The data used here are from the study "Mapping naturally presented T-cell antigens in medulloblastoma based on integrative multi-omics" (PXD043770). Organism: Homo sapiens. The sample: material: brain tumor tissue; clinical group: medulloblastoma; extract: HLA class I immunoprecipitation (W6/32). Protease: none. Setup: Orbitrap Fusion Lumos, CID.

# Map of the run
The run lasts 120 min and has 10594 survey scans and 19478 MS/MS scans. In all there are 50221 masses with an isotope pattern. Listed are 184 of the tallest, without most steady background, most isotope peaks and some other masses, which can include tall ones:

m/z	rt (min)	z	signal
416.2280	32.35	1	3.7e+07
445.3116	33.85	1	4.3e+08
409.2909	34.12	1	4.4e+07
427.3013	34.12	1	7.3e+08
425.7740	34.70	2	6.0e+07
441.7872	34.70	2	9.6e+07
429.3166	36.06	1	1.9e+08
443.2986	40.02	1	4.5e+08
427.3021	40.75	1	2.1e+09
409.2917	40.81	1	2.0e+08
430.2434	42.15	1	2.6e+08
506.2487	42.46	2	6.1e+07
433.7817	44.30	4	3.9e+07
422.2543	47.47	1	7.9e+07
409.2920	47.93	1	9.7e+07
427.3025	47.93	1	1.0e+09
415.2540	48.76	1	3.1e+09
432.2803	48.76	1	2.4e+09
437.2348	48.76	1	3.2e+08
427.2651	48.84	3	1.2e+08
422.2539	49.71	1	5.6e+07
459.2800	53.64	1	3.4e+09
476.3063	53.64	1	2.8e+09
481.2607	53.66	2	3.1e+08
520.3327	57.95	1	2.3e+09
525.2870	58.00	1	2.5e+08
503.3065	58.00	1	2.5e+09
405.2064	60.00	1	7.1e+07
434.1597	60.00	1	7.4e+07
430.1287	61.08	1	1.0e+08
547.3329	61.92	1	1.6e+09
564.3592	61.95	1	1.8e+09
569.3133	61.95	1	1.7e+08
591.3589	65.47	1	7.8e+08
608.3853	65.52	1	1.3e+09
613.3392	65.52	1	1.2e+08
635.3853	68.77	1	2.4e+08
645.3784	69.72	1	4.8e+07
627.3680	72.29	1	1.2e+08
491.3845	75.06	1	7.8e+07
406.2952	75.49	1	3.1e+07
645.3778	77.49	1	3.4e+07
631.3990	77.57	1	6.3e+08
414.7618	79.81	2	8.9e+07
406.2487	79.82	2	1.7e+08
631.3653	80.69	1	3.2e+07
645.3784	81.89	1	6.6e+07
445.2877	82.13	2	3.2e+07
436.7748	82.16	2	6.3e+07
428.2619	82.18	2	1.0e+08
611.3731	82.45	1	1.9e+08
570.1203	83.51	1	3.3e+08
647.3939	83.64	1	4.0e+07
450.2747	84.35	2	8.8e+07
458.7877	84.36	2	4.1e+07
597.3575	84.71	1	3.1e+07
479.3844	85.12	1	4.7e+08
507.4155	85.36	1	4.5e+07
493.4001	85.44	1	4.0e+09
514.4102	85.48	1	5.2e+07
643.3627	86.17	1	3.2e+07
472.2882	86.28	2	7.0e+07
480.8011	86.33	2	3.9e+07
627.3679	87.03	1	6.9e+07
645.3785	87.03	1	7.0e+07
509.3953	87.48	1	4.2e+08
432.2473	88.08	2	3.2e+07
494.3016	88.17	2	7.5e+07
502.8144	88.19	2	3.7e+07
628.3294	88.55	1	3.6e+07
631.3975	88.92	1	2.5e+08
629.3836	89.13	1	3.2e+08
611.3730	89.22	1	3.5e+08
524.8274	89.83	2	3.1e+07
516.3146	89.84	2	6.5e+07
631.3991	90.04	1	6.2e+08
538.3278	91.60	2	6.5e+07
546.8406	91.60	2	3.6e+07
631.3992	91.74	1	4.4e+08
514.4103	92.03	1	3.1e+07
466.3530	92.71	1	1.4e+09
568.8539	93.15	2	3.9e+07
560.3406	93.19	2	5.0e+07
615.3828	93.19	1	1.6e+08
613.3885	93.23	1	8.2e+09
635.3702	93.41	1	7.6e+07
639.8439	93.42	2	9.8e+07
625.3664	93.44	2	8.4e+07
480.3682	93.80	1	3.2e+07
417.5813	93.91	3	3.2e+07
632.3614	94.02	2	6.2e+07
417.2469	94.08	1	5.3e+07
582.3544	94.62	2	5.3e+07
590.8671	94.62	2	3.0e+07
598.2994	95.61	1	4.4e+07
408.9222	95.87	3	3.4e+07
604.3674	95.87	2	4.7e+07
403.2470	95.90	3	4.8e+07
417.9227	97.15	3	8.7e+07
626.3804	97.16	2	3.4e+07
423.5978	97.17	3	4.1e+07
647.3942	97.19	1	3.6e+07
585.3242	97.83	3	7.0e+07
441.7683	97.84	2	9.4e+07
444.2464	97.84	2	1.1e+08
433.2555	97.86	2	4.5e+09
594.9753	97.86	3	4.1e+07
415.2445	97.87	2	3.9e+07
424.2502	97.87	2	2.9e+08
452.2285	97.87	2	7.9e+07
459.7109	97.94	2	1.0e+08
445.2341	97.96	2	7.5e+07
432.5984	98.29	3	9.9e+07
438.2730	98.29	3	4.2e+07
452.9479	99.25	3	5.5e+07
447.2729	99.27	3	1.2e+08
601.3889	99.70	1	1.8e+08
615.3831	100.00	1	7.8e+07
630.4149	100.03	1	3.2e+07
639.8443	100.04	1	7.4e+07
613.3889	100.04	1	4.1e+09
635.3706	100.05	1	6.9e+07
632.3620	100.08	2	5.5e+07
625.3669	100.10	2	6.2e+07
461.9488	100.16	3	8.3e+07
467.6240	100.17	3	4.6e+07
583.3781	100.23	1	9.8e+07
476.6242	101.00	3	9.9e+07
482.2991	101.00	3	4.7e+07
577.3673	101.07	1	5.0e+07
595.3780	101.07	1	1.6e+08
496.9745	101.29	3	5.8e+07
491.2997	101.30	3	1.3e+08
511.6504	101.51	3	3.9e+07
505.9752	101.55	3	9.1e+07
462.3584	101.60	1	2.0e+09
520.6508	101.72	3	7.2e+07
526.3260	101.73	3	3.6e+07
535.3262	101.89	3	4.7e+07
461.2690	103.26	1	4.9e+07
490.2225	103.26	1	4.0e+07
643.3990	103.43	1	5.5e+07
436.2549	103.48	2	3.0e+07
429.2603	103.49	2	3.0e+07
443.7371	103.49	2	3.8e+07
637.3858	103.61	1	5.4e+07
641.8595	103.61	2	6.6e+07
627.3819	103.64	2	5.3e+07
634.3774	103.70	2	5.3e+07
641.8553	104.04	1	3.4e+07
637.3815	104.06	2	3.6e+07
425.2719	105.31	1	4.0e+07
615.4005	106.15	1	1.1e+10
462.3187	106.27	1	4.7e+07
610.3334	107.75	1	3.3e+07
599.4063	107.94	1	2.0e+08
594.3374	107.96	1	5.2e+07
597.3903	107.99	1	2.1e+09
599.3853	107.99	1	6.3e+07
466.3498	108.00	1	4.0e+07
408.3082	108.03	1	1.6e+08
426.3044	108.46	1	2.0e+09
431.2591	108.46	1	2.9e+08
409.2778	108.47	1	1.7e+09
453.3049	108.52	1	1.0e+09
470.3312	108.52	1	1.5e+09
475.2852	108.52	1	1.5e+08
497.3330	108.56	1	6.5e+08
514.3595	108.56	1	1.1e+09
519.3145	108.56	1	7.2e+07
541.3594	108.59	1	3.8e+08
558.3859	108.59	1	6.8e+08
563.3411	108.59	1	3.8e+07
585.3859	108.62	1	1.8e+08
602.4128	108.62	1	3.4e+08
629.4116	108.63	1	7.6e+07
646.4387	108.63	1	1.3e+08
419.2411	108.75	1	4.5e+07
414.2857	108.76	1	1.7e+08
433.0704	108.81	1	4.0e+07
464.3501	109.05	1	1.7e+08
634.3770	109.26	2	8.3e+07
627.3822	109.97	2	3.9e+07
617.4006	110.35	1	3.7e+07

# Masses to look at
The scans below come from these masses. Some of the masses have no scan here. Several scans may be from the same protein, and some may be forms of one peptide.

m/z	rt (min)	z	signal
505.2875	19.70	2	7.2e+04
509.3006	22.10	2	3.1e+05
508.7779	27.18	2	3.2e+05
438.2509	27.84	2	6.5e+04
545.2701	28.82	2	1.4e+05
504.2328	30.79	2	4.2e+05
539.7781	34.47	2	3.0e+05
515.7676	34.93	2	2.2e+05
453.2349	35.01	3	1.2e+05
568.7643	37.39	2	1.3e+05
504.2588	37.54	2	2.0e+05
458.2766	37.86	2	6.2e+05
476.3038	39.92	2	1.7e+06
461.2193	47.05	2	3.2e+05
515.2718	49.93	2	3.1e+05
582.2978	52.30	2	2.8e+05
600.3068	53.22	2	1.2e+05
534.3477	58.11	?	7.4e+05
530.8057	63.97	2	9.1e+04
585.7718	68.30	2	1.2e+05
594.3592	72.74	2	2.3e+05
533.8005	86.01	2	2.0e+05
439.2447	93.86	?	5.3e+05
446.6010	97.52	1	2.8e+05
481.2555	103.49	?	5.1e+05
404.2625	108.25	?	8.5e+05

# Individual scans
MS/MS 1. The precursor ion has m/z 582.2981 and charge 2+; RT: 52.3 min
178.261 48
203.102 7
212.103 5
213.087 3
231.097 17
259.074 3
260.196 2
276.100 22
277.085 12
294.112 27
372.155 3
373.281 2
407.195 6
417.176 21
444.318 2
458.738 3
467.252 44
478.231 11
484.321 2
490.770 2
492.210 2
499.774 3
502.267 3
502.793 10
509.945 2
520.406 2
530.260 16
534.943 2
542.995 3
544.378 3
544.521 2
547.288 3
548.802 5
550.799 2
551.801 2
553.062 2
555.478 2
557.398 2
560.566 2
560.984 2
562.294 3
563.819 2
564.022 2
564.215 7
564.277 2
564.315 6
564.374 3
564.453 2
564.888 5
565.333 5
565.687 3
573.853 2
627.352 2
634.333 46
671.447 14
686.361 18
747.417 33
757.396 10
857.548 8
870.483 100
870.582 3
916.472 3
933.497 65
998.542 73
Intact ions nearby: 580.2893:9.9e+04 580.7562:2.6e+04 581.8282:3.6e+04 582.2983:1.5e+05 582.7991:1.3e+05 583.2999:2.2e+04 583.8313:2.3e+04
Peak annotations:
y2: 294.112
y3: 407.195
y4: 478.231
y5: 634.333
y6: 747.417
y7: 933.497
y7^2: 467.252
b2: 231.097
b3: 417.176
b4: 530.260
b5: 686.361
b6: 757.396
b7: 870.483
b8: 998.542
b8^2: 499.774
y2-H2O: 276.100
y2-NH3: 277.085
y7-NH3: 916.472
y7-NH3^2: 458.738
b2-H2O: 213.087
b8-H2O^2: 490.770
a2: 203.102
a4: 502.267
Proposed peptide: TEWIRAIQM[Oxidation] - 99%

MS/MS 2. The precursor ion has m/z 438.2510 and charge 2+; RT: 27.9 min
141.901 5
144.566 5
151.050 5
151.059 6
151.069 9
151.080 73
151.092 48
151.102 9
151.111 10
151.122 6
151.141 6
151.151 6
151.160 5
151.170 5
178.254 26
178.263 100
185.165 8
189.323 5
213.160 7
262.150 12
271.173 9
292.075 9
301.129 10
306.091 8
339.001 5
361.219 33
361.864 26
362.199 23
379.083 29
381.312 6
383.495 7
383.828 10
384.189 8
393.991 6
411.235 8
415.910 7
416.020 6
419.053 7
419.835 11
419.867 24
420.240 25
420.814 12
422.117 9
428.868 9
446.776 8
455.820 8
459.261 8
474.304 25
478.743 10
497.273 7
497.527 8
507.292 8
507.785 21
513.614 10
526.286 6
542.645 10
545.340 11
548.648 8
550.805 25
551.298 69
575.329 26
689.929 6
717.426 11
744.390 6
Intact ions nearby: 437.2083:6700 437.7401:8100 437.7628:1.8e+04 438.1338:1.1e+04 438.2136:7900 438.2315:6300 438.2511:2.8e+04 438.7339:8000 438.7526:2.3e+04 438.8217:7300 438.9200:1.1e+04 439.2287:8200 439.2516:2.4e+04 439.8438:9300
Peak annotations:
y2: 262.150
y3: 361.219
y4: 474.304
y5: 545.340
y7: 717.426
b5-H2O: 384.189
b6-H2O: 497.273
Proposed peptide: ASATALVSR - 90%

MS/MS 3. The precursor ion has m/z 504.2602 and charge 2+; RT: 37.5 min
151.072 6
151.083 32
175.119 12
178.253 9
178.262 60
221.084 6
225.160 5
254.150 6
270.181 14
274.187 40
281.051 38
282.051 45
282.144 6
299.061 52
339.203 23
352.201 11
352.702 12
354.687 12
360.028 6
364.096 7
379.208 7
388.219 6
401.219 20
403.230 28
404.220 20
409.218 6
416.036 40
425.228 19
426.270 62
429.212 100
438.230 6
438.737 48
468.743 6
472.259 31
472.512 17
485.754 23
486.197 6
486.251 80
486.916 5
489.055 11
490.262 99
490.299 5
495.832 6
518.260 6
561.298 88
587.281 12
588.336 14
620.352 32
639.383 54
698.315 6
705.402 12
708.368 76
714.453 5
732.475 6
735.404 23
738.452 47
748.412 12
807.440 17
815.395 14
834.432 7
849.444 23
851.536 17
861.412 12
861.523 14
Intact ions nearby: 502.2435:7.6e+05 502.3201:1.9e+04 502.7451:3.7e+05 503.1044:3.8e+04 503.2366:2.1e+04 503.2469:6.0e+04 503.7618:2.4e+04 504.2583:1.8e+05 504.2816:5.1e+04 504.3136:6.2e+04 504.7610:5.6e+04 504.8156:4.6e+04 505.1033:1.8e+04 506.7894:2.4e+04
Peak annotations:
y1: 175.119
y2: 274.187
y3: 403.230
y4: 490.262
y5: 561.298
y6: 708.368
y6^2: 354.687
y7: 807.440
y7^2: 404.220
b5: 518.260
b3-H2O: 282.144
b4-H2O: 429.212
b6-H2O: 587.281
b8-H2O: 815.395
Proposed peptide: EAVFASEVR - 99%
Further peaks fit a co-eluting peptide: GVIVHIIEK (2+, m/z 504.31): b3 270.181, y5 639.383, b7 732.475, y6 738.452, y7 851.536, b8 861.523

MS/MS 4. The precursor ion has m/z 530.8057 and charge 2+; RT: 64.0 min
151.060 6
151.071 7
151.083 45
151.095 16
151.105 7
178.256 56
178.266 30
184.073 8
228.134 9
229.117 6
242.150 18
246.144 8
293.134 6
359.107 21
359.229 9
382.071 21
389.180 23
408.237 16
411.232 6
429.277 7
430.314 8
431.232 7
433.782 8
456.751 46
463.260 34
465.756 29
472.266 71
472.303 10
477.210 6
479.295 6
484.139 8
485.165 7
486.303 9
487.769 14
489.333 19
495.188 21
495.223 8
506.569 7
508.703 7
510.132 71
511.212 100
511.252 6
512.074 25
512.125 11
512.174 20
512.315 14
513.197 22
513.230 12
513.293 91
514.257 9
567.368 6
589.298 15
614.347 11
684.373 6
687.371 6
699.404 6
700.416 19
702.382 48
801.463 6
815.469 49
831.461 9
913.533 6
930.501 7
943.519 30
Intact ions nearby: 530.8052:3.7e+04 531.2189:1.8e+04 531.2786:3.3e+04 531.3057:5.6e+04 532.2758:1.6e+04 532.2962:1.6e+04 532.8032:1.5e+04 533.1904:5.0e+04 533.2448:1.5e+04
Peak annotations:
y2: 246.144
y3: 359.229
y7: 831.461
b5: 589.298
b6: 702.382
b7: 815.469
b7^2: 408.237
b8: 943.519
b8^2: 472.266
y2-H2O: 228.134
y2-NH3: 229.117
b6-H2O: 684.373
b8-H2O^2: 463.260
Proposed peptide: KTPDFILQV - 98%

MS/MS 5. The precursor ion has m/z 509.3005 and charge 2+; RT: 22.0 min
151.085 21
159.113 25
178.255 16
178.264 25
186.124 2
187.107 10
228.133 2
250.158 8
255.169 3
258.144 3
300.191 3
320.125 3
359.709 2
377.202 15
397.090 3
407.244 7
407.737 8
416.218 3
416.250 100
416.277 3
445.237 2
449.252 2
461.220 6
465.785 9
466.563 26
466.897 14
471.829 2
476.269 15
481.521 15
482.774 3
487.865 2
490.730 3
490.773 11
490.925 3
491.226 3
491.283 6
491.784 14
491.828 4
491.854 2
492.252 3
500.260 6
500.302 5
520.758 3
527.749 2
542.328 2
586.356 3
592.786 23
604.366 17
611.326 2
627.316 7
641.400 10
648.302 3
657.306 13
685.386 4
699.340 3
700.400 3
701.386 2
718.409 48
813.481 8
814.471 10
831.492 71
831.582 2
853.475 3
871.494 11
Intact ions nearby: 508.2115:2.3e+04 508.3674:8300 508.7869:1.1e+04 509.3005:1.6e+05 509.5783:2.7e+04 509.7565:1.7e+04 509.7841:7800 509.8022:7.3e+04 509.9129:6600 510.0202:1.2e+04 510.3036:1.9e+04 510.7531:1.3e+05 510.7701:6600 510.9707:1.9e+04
Peak annotations:
y3: 377.202
y4: 476.269
y5: 604.366
y6: 718.409
y6^2: 359.709
y7: 831.492
y7^2: 416.250
y8^2: 465.785
b2: 187.107
b3: 300.191
b5: 542.328
b6: 641.400
b8: 871.494
y2-H2O: 258.144
y5-H2O: 586.356
y6-H2O: 700.400
y6-NH3: 701.386
y7-H2O: 813.481
y7-NH3: 814.471
y7-H2O^2: 407.244
y7-NH3^2: 407.737
b8-H2O: 853.475
a2: 159.113
int(IN): 228.133
Proposed peptide: SVINKVTEK - 99%

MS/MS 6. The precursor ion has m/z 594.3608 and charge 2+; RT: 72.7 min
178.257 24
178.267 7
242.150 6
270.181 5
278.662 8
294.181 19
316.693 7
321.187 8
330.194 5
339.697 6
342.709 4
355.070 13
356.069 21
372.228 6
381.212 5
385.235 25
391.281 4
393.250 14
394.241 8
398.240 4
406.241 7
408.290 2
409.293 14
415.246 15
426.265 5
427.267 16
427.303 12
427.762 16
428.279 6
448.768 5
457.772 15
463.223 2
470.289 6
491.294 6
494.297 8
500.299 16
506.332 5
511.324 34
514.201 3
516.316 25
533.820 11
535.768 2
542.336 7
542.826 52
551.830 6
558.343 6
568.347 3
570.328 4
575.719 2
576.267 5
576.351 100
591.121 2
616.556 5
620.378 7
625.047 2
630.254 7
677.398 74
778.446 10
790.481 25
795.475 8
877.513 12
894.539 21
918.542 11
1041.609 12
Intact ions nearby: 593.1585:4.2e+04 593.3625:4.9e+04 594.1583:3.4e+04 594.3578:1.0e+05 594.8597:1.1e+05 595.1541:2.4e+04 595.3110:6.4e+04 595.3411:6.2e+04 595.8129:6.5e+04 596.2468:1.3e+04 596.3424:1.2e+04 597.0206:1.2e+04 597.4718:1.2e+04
Peak annotations:
y2: 294.181
y3: 393.250
y4: 506.332
y5: 620.378
y6: 677.398
y7: 790.481
y8: 918.542
y9^2: 516.316
b3: 270.181
b4: 398.240
b5: 511.324
b6: 568.347
b8: 795.475
b9: 894.539
b10: 1041.609
b4-NH3: 381.212
b5-NH3: 494.297
b8-NH3: 778.446
b9-NH3: 877.513
Proposed peptide: GVLQLGNIVFK - 99%

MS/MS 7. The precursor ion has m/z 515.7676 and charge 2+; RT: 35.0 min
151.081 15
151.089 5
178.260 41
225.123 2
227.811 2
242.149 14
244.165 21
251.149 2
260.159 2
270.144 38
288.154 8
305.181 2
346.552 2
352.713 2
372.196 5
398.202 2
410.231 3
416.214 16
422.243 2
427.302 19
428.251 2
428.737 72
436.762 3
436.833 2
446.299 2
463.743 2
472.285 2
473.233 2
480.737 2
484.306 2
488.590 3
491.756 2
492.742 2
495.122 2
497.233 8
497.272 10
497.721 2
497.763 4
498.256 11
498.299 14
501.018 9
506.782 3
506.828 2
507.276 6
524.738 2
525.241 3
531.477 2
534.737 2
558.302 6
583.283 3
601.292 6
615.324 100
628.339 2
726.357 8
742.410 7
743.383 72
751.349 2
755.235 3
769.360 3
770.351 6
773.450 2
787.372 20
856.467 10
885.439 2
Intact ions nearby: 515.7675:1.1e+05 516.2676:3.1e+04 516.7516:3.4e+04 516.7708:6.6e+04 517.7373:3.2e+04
Peak annotations:
y2: 244.165
y4: 558.302
y5: 615.324
y6: 743.383
y6^2: 372.196
y7: 856.467
y7^2: 428.737
b3: 288.154
b4: 416.214
b5: 473.233
b6: 601.292
b7: 787.372
y6-NH3: 726.357
y8-NH3^2: 463.743
b3-H2O: 270.144
b4-H2O: 398.202
b6-H2O: 583.283
b7-H2O: 769.360
b7-NH3: 770.351
a3: 260.159
int(IQ): 242.149
Proposed peptide: SSIQGQWPK - 99%

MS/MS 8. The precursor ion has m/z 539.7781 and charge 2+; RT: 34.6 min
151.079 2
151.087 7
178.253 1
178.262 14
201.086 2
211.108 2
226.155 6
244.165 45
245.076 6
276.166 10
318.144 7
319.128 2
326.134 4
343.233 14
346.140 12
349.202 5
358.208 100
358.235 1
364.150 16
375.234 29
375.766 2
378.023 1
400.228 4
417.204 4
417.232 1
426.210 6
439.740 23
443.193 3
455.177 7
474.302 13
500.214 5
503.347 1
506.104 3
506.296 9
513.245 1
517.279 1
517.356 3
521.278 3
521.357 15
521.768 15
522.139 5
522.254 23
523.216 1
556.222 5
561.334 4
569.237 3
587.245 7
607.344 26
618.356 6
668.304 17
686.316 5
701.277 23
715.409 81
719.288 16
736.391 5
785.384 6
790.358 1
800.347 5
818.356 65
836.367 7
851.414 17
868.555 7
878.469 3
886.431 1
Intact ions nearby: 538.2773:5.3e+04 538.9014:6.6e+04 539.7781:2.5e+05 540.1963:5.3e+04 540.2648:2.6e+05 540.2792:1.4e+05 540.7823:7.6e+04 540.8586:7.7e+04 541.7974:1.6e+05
Peak annotations:
y2: 276.166
y3: 375.234
y4: 474.302
y5: 561.334
y6: 618.356
y7: 715.409
y7^2: 358.208
y8: 878.469
y8^2: 439.740
b2: 201.086
b3: 364.150
y7-H2O^2: 349.202
b3-H2O: 346.140
b4-H2O: 443.193
b5-H2O: 500.214
b6-H2O: 587.245
b7-H2O: 686.316
b8-H2O: 785.384
b9-H2O: 886.431
int(YPG): 318.144
Proposed peptide: EAYPGSVVTR - 99%

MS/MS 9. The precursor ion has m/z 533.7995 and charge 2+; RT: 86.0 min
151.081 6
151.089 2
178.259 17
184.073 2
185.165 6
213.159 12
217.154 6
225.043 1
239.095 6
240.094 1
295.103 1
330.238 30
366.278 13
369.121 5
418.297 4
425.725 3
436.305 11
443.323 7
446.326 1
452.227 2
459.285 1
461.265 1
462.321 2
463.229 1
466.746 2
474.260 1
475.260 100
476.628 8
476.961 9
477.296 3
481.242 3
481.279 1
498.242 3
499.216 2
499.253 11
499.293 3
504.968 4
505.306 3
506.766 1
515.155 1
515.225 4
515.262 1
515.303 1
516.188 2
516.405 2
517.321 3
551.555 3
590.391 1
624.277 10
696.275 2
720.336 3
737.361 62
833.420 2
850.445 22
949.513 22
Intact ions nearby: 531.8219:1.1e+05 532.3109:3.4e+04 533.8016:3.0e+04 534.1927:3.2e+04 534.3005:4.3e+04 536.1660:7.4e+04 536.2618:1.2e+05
Peak annotations:
y2: 217.154
y3: 330.238
y4: 443.323
y5: 590.391
b5: 624.277
b6: 737.361
b7: 850.445
b8: 949.513
b6-NH3: 720.336
b7-NH3: 833.420
Proposed peptide: AQYNFILVV - 99%

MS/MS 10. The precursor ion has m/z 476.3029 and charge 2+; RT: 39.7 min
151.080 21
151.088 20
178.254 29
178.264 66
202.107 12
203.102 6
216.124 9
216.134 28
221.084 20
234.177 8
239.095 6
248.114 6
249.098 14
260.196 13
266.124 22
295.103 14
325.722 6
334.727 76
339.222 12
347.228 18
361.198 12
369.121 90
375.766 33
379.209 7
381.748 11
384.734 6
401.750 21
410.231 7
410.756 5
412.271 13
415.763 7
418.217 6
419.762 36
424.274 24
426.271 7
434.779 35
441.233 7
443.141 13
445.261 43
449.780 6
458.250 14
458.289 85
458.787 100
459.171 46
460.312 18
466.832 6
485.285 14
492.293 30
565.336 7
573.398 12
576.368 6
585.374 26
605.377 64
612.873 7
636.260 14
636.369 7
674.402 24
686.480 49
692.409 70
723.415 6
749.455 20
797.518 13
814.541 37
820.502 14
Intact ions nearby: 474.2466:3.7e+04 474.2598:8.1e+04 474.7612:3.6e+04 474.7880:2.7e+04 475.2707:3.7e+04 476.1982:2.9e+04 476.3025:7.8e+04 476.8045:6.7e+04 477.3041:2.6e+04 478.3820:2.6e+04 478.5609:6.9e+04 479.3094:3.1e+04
Peak annotations:
y2: 260.196
y3: 347.228
y4: 460.312
y5: 573.398
y6: 686.480
y7: 814.541
b2: 266.124
b3: 379.209
b4: 492.293
b5: 605.377
b6: 692.409
b7: 820.502
b7^2: 410.756
y7-NH3: 797.518
b2-H2O: 248.114
b2-NH3: 249.098
b3-H2O: 361.198
b6-H2O: 674.402
b7-H2O^2: 401.750
Proposed peptide: HQLILSKL - 99%

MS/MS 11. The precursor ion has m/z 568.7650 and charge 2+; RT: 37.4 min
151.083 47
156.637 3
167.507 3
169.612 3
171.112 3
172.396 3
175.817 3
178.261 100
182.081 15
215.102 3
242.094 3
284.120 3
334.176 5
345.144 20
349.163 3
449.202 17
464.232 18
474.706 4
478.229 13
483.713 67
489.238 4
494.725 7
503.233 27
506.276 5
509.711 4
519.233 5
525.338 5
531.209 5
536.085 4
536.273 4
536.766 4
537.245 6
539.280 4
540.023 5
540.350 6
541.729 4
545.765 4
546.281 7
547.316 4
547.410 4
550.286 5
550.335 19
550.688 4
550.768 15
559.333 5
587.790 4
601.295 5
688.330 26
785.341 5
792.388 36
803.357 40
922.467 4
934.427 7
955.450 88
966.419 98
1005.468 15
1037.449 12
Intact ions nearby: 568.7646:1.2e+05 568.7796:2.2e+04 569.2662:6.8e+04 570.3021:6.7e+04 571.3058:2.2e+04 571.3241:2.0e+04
Peak annotations:
y1: 182.081
y2: 345.144
y4: 601.295
y5: 688.330
y6: 803.357
y7: 966.419
y7^2: 483.713
y8: 1037.449
y8^2: 519.233
b2: 171.112
b3: 334.176
b4: 449.202
b7: 792.388
b8: 955.450
b8^2: 478.229
y6-H2O: 785.341
y7-H2O^2: 474.706
Proposed peptide: VAYDSKQYY - 99%

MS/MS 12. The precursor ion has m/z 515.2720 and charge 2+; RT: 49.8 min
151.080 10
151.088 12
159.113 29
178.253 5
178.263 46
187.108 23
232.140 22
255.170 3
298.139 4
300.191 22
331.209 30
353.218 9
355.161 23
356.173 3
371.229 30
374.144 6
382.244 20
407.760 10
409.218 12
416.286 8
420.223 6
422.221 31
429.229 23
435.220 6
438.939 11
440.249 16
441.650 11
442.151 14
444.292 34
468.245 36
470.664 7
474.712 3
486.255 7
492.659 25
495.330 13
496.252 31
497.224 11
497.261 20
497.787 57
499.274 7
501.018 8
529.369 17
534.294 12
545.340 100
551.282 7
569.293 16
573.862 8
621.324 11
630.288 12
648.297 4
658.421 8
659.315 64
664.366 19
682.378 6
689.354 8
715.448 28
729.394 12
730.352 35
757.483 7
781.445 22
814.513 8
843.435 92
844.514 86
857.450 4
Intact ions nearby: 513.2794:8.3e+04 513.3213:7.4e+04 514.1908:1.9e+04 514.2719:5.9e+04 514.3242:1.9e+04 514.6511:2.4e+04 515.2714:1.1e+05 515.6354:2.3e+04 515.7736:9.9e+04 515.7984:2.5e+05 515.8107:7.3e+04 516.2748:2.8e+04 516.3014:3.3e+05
Peak annotations:
y3: 409.218
y4: 496.252
y5: 659.315
y6: 730.352
y7: 843.435
y7^2: 422.221
b2: 187.108
b3: 300.191
b4: 371.229
b5: 534.294
b6: 621.324
b4-H2O: 353.218
a2: 159.113
int(LAYS): 435.220
Proposed peptide: SVLAYSFSR - 99%
Further peaks fit a co-eluting peptide: SVSDIIVVAK (2+, m/z 515.81): y4 416.286, y5 529.369, y7 757.483, y8 844.514

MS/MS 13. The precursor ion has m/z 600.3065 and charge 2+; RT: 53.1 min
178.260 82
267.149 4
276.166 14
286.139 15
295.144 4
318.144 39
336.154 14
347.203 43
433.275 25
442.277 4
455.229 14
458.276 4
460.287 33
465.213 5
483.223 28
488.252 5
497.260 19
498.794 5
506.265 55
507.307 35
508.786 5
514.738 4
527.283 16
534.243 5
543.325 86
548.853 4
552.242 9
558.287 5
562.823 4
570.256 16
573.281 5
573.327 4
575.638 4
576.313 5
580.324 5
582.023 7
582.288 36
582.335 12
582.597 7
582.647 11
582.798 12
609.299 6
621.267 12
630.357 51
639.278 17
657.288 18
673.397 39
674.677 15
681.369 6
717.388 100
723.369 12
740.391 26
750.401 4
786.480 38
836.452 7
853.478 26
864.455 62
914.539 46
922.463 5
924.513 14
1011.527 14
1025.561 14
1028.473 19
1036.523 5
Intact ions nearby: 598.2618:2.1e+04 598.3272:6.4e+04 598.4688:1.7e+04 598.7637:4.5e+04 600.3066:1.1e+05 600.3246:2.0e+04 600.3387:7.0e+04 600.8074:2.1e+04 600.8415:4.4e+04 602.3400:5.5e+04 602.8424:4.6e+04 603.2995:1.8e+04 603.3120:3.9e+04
Peak annotations:
y2: 276.166
y5: 543.325
y6: 630.357
y7: 717.388
y8: 864.455
y9: 1011.527
y9^2: 506.265
b3: 336.154
b4: 483.223
b5: 570.256
b6: 657.288
y9-H2O^2: 497.260
b3-H2O: 318.144
b4-H2O: 465.213
b5-H2O: 552.242
b6-H2O: 639.278
a4: 455.229
int(FF-CO): 267.149
int(FF): 295.144
Proposed peptide: STFFSSPGLTR - 99%
Further peaks fit a co-eluting peptide: DAVQLNVIATR (2+, m/z 600.34): b3 286.139, y3 347.203, y4 460.287, b5 527.283, y6 673.397, b7 740.391, y7 786.480, b8 853.478, y8 914.539, b9 924.513, b10 1025.561

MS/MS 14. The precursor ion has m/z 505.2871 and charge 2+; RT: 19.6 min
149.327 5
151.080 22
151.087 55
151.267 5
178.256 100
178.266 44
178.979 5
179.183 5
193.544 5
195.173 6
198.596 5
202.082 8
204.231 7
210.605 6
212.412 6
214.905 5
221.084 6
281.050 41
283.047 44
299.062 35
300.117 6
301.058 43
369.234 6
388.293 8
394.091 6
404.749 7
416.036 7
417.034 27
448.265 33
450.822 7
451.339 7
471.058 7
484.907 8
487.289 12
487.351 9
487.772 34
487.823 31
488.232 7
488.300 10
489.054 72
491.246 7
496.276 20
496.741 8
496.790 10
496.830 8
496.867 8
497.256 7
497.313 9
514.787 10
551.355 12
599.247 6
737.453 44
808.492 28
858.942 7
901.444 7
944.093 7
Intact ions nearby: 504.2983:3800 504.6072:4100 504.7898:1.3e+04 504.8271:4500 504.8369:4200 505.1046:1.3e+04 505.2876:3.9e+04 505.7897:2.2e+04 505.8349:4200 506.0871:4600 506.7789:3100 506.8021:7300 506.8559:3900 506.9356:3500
Peak annotations:
y3: 388.293
y4: 551.355
y6: 737.453
y6^2: 369.234
y7: 808.492
y7^2: 404.749
y8^2: 448.265
b2: 202.082
prec-H2O^2: 496.276
Proposed peptide: NSASVYIKK - 99%

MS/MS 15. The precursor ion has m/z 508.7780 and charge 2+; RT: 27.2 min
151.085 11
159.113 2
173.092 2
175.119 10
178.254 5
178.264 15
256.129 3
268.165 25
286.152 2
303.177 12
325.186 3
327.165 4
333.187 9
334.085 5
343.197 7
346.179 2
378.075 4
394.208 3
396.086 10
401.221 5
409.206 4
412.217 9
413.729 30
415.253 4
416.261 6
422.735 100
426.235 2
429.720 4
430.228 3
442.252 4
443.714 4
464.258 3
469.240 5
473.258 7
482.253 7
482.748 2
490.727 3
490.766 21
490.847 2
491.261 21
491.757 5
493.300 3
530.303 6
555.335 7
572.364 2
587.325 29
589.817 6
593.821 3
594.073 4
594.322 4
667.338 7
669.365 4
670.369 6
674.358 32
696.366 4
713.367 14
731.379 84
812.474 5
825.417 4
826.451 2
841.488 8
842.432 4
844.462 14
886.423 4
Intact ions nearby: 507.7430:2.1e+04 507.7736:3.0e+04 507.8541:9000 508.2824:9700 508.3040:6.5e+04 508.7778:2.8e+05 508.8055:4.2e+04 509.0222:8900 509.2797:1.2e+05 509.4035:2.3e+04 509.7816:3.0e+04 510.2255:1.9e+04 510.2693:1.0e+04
Peak annotations:
y2: 303.177
y3: 416.261
y4: 530.303
y5: 587.325
y6: 674.358
y7: 731.379
y8: 844.462
y8^2: 422.735
y9^2: 473.258
b2: 173.092
b4: 343.197
b5: 430.228
y2-NH3: 286.152
y7-H2O: 713.367
y8-H2O: 826.451
y8-H2O^2: 413.729
y9-H2O^2: 464.258
b3-H2O: 268.165
b4-H2O: 325.186
b5-H2O: 412.217
b6-H2O: 469.240
b8-H2O: 696.366
Proposed peptide: ATLGSGNLRQ - 99%

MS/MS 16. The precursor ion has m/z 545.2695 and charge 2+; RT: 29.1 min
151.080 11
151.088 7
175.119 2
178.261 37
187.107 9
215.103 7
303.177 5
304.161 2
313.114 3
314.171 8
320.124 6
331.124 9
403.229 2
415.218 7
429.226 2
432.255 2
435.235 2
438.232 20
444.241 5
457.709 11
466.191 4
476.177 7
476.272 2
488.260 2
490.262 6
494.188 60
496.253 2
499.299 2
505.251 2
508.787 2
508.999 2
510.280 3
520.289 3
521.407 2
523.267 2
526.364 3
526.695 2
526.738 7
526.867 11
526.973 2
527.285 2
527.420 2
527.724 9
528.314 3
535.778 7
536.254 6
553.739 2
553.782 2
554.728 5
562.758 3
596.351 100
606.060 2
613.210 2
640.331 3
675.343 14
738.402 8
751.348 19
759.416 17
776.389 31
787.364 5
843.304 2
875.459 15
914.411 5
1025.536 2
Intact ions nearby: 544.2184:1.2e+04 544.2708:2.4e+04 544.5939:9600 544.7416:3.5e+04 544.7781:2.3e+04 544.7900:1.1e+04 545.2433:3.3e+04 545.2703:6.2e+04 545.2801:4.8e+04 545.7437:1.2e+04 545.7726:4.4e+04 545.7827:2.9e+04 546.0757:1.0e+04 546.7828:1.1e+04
Peak annotations:
y1: 175.119
y2: 303.177
y4: 499.299
y5: 596.351
y6: 759.416
y7^2: 444.241
b3: 331.124
b4: 494.188
b7: 787.364
b3-H2O: 313.114
b4-H2O: 476.177
a4: 466.191
Proposed peptide: DSQYPPVQR - 99%

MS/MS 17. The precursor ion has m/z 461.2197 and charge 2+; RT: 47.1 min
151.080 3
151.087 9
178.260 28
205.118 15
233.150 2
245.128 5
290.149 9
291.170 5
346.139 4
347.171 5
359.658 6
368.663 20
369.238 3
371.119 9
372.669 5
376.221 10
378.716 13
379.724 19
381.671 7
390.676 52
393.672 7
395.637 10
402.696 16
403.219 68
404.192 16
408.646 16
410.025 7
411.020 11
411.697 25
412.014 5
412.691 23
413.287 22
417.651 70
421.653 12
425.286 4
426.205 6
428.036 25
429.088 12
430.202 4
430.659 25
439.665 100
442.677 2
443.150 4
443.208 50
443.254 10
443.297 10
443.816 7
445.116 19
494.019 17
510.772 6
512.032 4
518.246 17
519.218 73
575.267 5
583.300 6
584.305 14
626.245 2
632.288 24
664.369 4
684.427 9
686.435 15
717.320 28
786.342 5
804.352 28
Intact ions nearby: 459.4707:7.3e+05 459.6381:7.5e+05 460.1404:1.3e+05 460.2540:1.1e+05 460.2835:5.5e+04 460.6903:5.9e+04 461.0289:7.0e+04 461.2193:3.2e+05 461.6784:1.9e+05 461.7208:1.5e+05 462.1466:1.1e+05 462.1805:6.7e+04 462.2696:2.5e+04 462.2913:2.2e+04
Peak annotations:
y2: 205.118
y4: 403.219
y5: 518.246
y6: 575.267
y7: 632.288
b3: 290.149
b4: 347.171
b5: 404.192
b6: 519.218
b8: 717.320
b9: 804.352
b9-H2O: 786.342
Proposed peptide: AAFGGDPTSV - 99%

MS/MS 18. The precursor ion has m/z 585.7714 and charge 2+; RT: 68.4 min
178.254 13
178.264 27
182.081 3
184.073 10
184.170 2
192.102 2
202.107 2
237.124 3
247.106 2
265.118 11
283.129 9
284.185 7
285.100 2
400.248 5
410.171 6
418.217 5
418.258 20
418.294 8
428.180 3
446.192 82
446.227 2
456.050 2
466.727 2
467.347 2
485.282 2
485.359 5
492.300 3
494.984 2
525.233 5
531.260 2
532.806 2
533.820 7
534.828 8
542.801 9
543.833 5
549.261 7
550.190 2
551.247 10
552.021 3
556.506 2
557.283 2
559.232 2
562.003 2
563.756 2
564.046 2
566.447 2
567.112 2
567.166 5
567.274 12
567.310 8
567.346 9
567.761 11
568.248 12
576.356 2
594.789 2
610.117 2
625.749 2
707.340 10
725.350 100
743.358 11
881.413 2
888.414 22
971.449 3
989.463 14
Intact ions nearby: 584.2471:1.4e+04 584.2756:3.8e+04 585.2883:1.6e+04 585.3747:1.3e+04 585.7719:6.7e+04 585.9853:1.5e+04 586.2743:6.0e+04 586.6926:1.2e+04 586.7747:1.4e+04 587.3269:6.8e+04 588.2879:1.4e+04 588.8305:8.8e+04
Peak annotations:
y1: 182.081
y2: 283.129
y3: 446.192
y6: 743.358
b2: 265.118
b3: 428.180
b4: 525.233
b6: 725.350
b7: 888.414
b8: 989.463
b2-H2O: 247.106
b3-H2O: 410.171
b6-H2O: 707.340
b8-H2O: 971.449
a2: 237.124
Proposed peptide: YTYPSIYTY - 99%

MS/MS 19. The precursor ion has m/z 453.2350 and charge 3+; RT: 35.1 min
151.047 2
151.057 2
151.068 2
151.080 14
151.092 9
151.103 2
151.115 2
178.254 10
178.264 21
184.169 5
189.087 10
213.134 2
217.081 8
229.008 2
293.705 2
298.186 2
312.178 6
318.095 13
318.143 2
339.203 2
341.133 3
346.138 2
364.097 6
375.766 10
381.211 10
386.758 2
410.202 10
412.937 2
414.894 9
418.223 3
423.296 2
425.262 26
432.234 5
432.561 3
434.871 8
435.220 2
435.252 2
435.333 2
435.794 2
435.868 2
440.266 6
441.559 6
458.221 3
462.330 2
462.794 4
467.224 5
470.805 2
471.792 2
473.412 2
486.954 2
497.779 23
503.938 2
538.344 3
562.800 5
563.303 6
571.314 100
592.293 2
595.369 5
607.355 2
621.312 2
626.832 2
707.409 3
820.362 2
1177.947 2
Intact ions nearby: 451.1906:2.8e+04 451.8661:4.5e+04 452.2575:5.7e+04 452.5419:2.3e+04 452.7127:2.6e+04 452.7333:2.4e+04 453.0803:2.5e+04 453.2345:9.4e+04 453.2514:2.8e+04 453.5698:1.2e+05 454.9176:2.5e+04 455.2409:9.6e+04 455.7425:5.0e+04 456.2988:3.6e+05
Peak annotations:
y2: 312.178
y3: 425.262
y3^2: 213.134
y4: 538.344
y5: 595.369
y5^2: 298.186
y7^2: 440.266
y8^2: 497.779
y9^2: 571.314
y9^3: 381.211
y10^3: 414.894
b2: 217.081
b5^2: 318.143
b7: 820.362
b8^2: 467.224
b10^2: 592.293
y9-NH3^2: 562.800
b3-H2O: 346.138
b8-H2O^2: 458.221
a2: 189.087
y9-NH3^2+i: 563.303
Proposed peptide: DTFDRQGILHR - 99%

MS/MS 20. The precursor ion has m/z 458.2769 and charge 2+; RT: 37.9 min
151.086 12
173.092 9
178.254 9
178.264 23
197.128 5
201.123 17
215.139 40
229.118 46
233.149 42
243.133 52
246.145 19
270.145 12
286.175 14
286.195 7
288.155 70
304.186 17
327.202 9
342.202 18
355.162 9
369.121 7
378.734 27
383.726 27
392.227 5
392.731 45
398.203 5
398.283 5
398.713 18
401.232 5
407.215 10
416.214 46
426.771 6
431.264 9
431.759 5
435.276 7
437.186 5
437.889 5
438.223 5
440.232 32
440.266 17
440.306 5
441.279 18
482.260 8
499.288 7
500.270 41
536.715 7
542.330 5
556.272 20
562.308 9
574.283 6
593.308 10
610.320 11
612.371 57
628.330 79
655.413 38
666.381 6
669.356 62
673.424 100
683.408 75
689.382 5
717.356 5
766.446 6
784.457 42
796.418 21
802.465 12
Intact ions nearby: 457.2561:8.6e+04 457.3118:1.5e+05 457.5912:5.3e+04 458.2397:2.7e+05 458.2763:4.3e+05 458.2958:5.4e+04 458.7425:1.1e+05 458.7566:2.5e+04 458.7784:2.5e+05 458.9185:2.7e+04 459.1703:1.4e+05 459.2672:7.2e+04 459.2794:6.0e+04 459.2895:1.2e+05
Peak annotations:
y2: 233.149
y3: 304.186
y6: 673.424
y7: 802.465
b2: 243.133
b4: 499.288
b5: 612.371
b6: 683.408
b7: 784.457
b7^2: 392.731
y3-H2O: 286.175
y6-H2O: 655.413
b4-NH3: 482.260
b6-NH3: 666.381
b7-H2O: 766.446
b7-H2O^2: 383.726
a2: 215.139
int(AT): 173.092
int(KQIA): 441.279
Proposed peptide: LEKQIATL - 90%

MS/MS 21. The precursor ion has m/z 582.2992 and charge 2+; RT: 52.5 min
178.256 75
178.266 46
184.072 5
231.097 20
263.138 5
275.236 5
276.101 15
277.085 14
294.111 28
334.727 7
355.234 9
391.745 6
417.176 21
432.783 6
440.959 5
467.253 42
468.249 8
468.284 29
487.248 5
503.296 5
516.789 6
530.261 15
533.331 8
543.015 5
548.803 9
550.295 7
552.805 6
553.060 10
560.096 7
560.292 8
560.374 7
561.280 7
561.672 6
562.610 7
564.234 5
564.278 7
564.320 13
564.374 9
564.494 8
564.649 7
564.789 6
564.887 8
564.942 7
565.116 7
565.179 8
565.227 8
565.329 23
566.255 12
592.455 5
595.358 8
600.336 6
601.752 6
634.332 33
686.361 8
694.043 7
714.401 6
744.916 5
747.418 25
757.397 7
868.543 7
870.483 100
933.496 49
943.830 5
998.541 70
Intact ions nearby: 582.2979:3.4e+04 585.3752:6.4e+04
Same precursor as scan 1 and at about the same time. The peaks in common include scan 1's b6, b7, b8, y2, y5, y6, y7 and y7^2.
Peak annotations:
y2: 294.111
y5: 634.332
y6: 747.418
y7: 933.496
y7^2: 467.253
b2: 231.097
b3: 417.176
b4: 530.261
b5: 686.361
b6: 757.397
b7: 870.483
b8: 998.541
y2-H2O: 276.101
y2-NH3: 277.085
prec-CH4SO^2: 550.295
Proposed peptide: TEWIRAIQM[Oxidation] - 99%

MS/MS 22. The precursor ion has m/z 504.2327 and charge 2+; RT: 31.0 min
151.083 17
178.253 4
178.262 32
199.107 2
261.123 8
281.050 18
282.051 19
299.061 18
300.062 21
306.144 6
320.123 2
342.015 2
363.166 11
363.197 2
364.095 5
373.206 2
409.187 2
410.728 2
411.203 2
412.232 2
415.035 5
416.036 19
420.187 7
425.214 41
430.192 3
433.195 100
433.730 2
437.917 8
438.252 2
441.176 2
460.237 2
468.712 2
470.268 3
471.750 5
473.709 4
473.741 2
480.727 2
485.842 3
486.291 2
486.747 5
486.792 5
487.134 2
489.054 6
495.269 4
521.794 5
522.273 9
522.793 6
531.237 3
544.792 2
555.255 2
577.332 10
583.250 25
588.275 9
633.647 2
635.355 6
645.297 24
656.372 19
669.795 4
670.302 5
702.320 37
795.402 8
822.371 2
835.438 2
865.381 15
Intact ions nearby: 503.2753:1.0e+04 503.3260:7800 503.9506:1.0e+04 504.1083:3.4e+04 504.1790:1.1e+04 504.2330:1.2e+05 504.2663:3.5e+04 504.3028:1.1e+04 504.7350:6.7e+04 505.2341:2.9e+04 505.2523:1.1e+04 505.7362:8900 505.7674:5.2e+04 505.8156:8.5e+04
Peak annotations:
y4: 425.214
y5: 588.275
y6: 645.297
y7: 702.320
y8: 865.381
y8^2: 433.195
y9^2: 468.712
b3: 306.144
b4: 363.166
b5: 420.187
b6: 583.250
a6: 555.255
int(PT): 199.107
int(YP): 261.123
int(YGGY): 441.176
Proposed peptide: AAYGGYPTAH - 99%
Further peaks fit a co-eluting peptide: ATAELIM[Oxidation]SR (2+, m/z 504.26): y3 409.187, y4 522.273, y5 635.355, y7 835.438

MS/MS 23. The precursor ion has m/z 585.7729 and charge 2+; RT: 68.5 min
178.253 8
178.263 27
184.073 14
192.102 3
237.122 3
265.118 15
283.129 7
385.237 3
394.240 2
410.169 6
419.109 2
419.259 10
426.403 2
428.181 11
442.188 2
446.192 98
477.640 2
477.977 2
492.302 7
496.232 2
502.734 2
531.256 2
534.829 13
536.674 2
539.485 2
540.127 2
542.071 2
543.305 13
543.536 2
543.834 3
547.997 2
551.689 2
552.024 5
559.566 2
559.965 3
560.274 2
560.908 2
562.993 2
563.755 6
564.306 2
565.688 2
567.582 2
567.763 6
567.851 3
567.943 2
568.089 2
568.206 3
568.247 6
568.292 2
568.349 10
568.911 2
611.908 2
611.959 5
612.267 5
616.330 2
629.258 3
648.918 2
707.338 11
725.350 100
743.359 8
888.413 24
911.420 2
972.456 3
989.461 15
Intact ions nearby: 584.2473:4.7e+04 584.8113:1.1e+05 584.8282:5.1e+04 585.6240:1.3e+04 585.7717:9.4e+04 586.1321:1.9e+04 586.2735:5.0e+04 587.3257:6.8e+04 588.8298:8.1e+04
The same precursor as scan 18 and at about the same time. The peaks in common include scan 18's b2, b3, b6, b7, b8, y2, y3 and y6.
Peak annotations:
y2: 283.129
y3: 446.192
y6: 743.359
b2: 265.118
b3: 428.181
b5: 612.267
b6: 725.350
b7: 888.413
b8: 989.461
b3-H2O: 410.169
b6-H2O: 707.338
a2: 237.122
Proposed peptide: YTYPSIYTY - 99%

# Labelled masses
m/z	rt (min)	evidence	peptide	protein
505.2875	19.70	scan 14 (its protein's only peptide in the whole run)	NSASVYIKK	CUL3 (rests on one peptide)
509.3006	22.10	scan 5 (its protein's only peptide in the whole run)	SVINKVTEK	RIOK1 (rests on one peptide)
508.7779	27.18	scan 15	ATLGSGNLRQ	MOB1A
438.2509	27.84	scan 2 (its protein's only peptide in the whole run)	ASATALVSR	GATAD2A (rests on one peptide)
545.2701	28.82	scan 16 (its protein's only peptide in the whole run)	DSQYPPVQR	NUP153 (rests on one peptide)
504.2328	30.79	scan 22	AAYGGYPTAH	ZFR
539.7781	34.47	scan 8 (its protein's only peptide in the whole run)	EAYPGSVVTR	TMEM63C (rests on one peptide)
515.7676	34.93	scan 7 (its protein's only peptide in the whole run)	SSIQGQWPK	ARID4B (rests on one peptide)
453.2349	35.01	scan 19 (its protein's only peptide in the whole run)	DTFDRQGILHR	CHST8 (rests on one peptide)
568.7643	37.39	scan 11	VAYDSKQYY	ZFR
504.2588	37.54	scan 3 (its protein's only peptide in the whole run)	EAVFASEVR	FBLL1 (rests on one peptide)
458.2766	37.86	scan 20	LEKQIATL	MYH9
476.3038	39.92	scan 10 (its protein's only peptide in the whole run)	HQLILSKL	SMAP1 (rests on one peptide)
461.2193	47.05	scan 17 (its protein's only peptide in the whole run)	AAFGGDPTSV	ACHE (rests on one peptide)
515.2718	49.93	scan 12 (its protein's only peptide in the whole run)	SVLAYSFSR	APPBP2 (rests on one peptide)
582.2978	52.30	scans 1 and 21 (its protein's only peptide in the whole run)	TEWIRAIQM[Oxidation]	PLEK (rests on one peptide)
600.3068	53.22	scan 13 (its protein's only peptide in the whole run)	STFFSSPGLTR	INSM2 (rests on one peptide)
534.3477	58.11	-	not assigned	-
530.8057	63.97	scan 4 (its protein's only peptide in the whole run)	KTPDFILQV	CDIN1 (rests on one peptide)
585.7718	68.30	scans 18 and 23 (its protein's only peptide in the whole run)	YTYPSIYTY	GPR12 (rests on one peptide)
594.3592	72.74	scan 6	GVLQLGNIVFK	MYH9
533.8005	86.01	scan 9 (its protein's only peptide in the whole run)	AQYNFILVV	TARS3 (or a close relative) (rests on one peptide)
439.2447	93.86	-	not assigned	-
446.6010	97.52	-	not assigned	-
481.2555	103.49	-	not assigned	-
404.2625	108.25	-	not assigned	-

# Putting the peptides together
- Scans 6 and 20: 2 peptides of Myosin-9 (MYH9, P35579). These scans cover residues 345-355 and 1355-1362 of its 1960 residues.
- Scans 11 and 22: 2 peptides of Zinc finger RNA-binding protein (ZFR, Q96KR1). These scans cover residues 104-113 and 153-161 of its 1074 residues.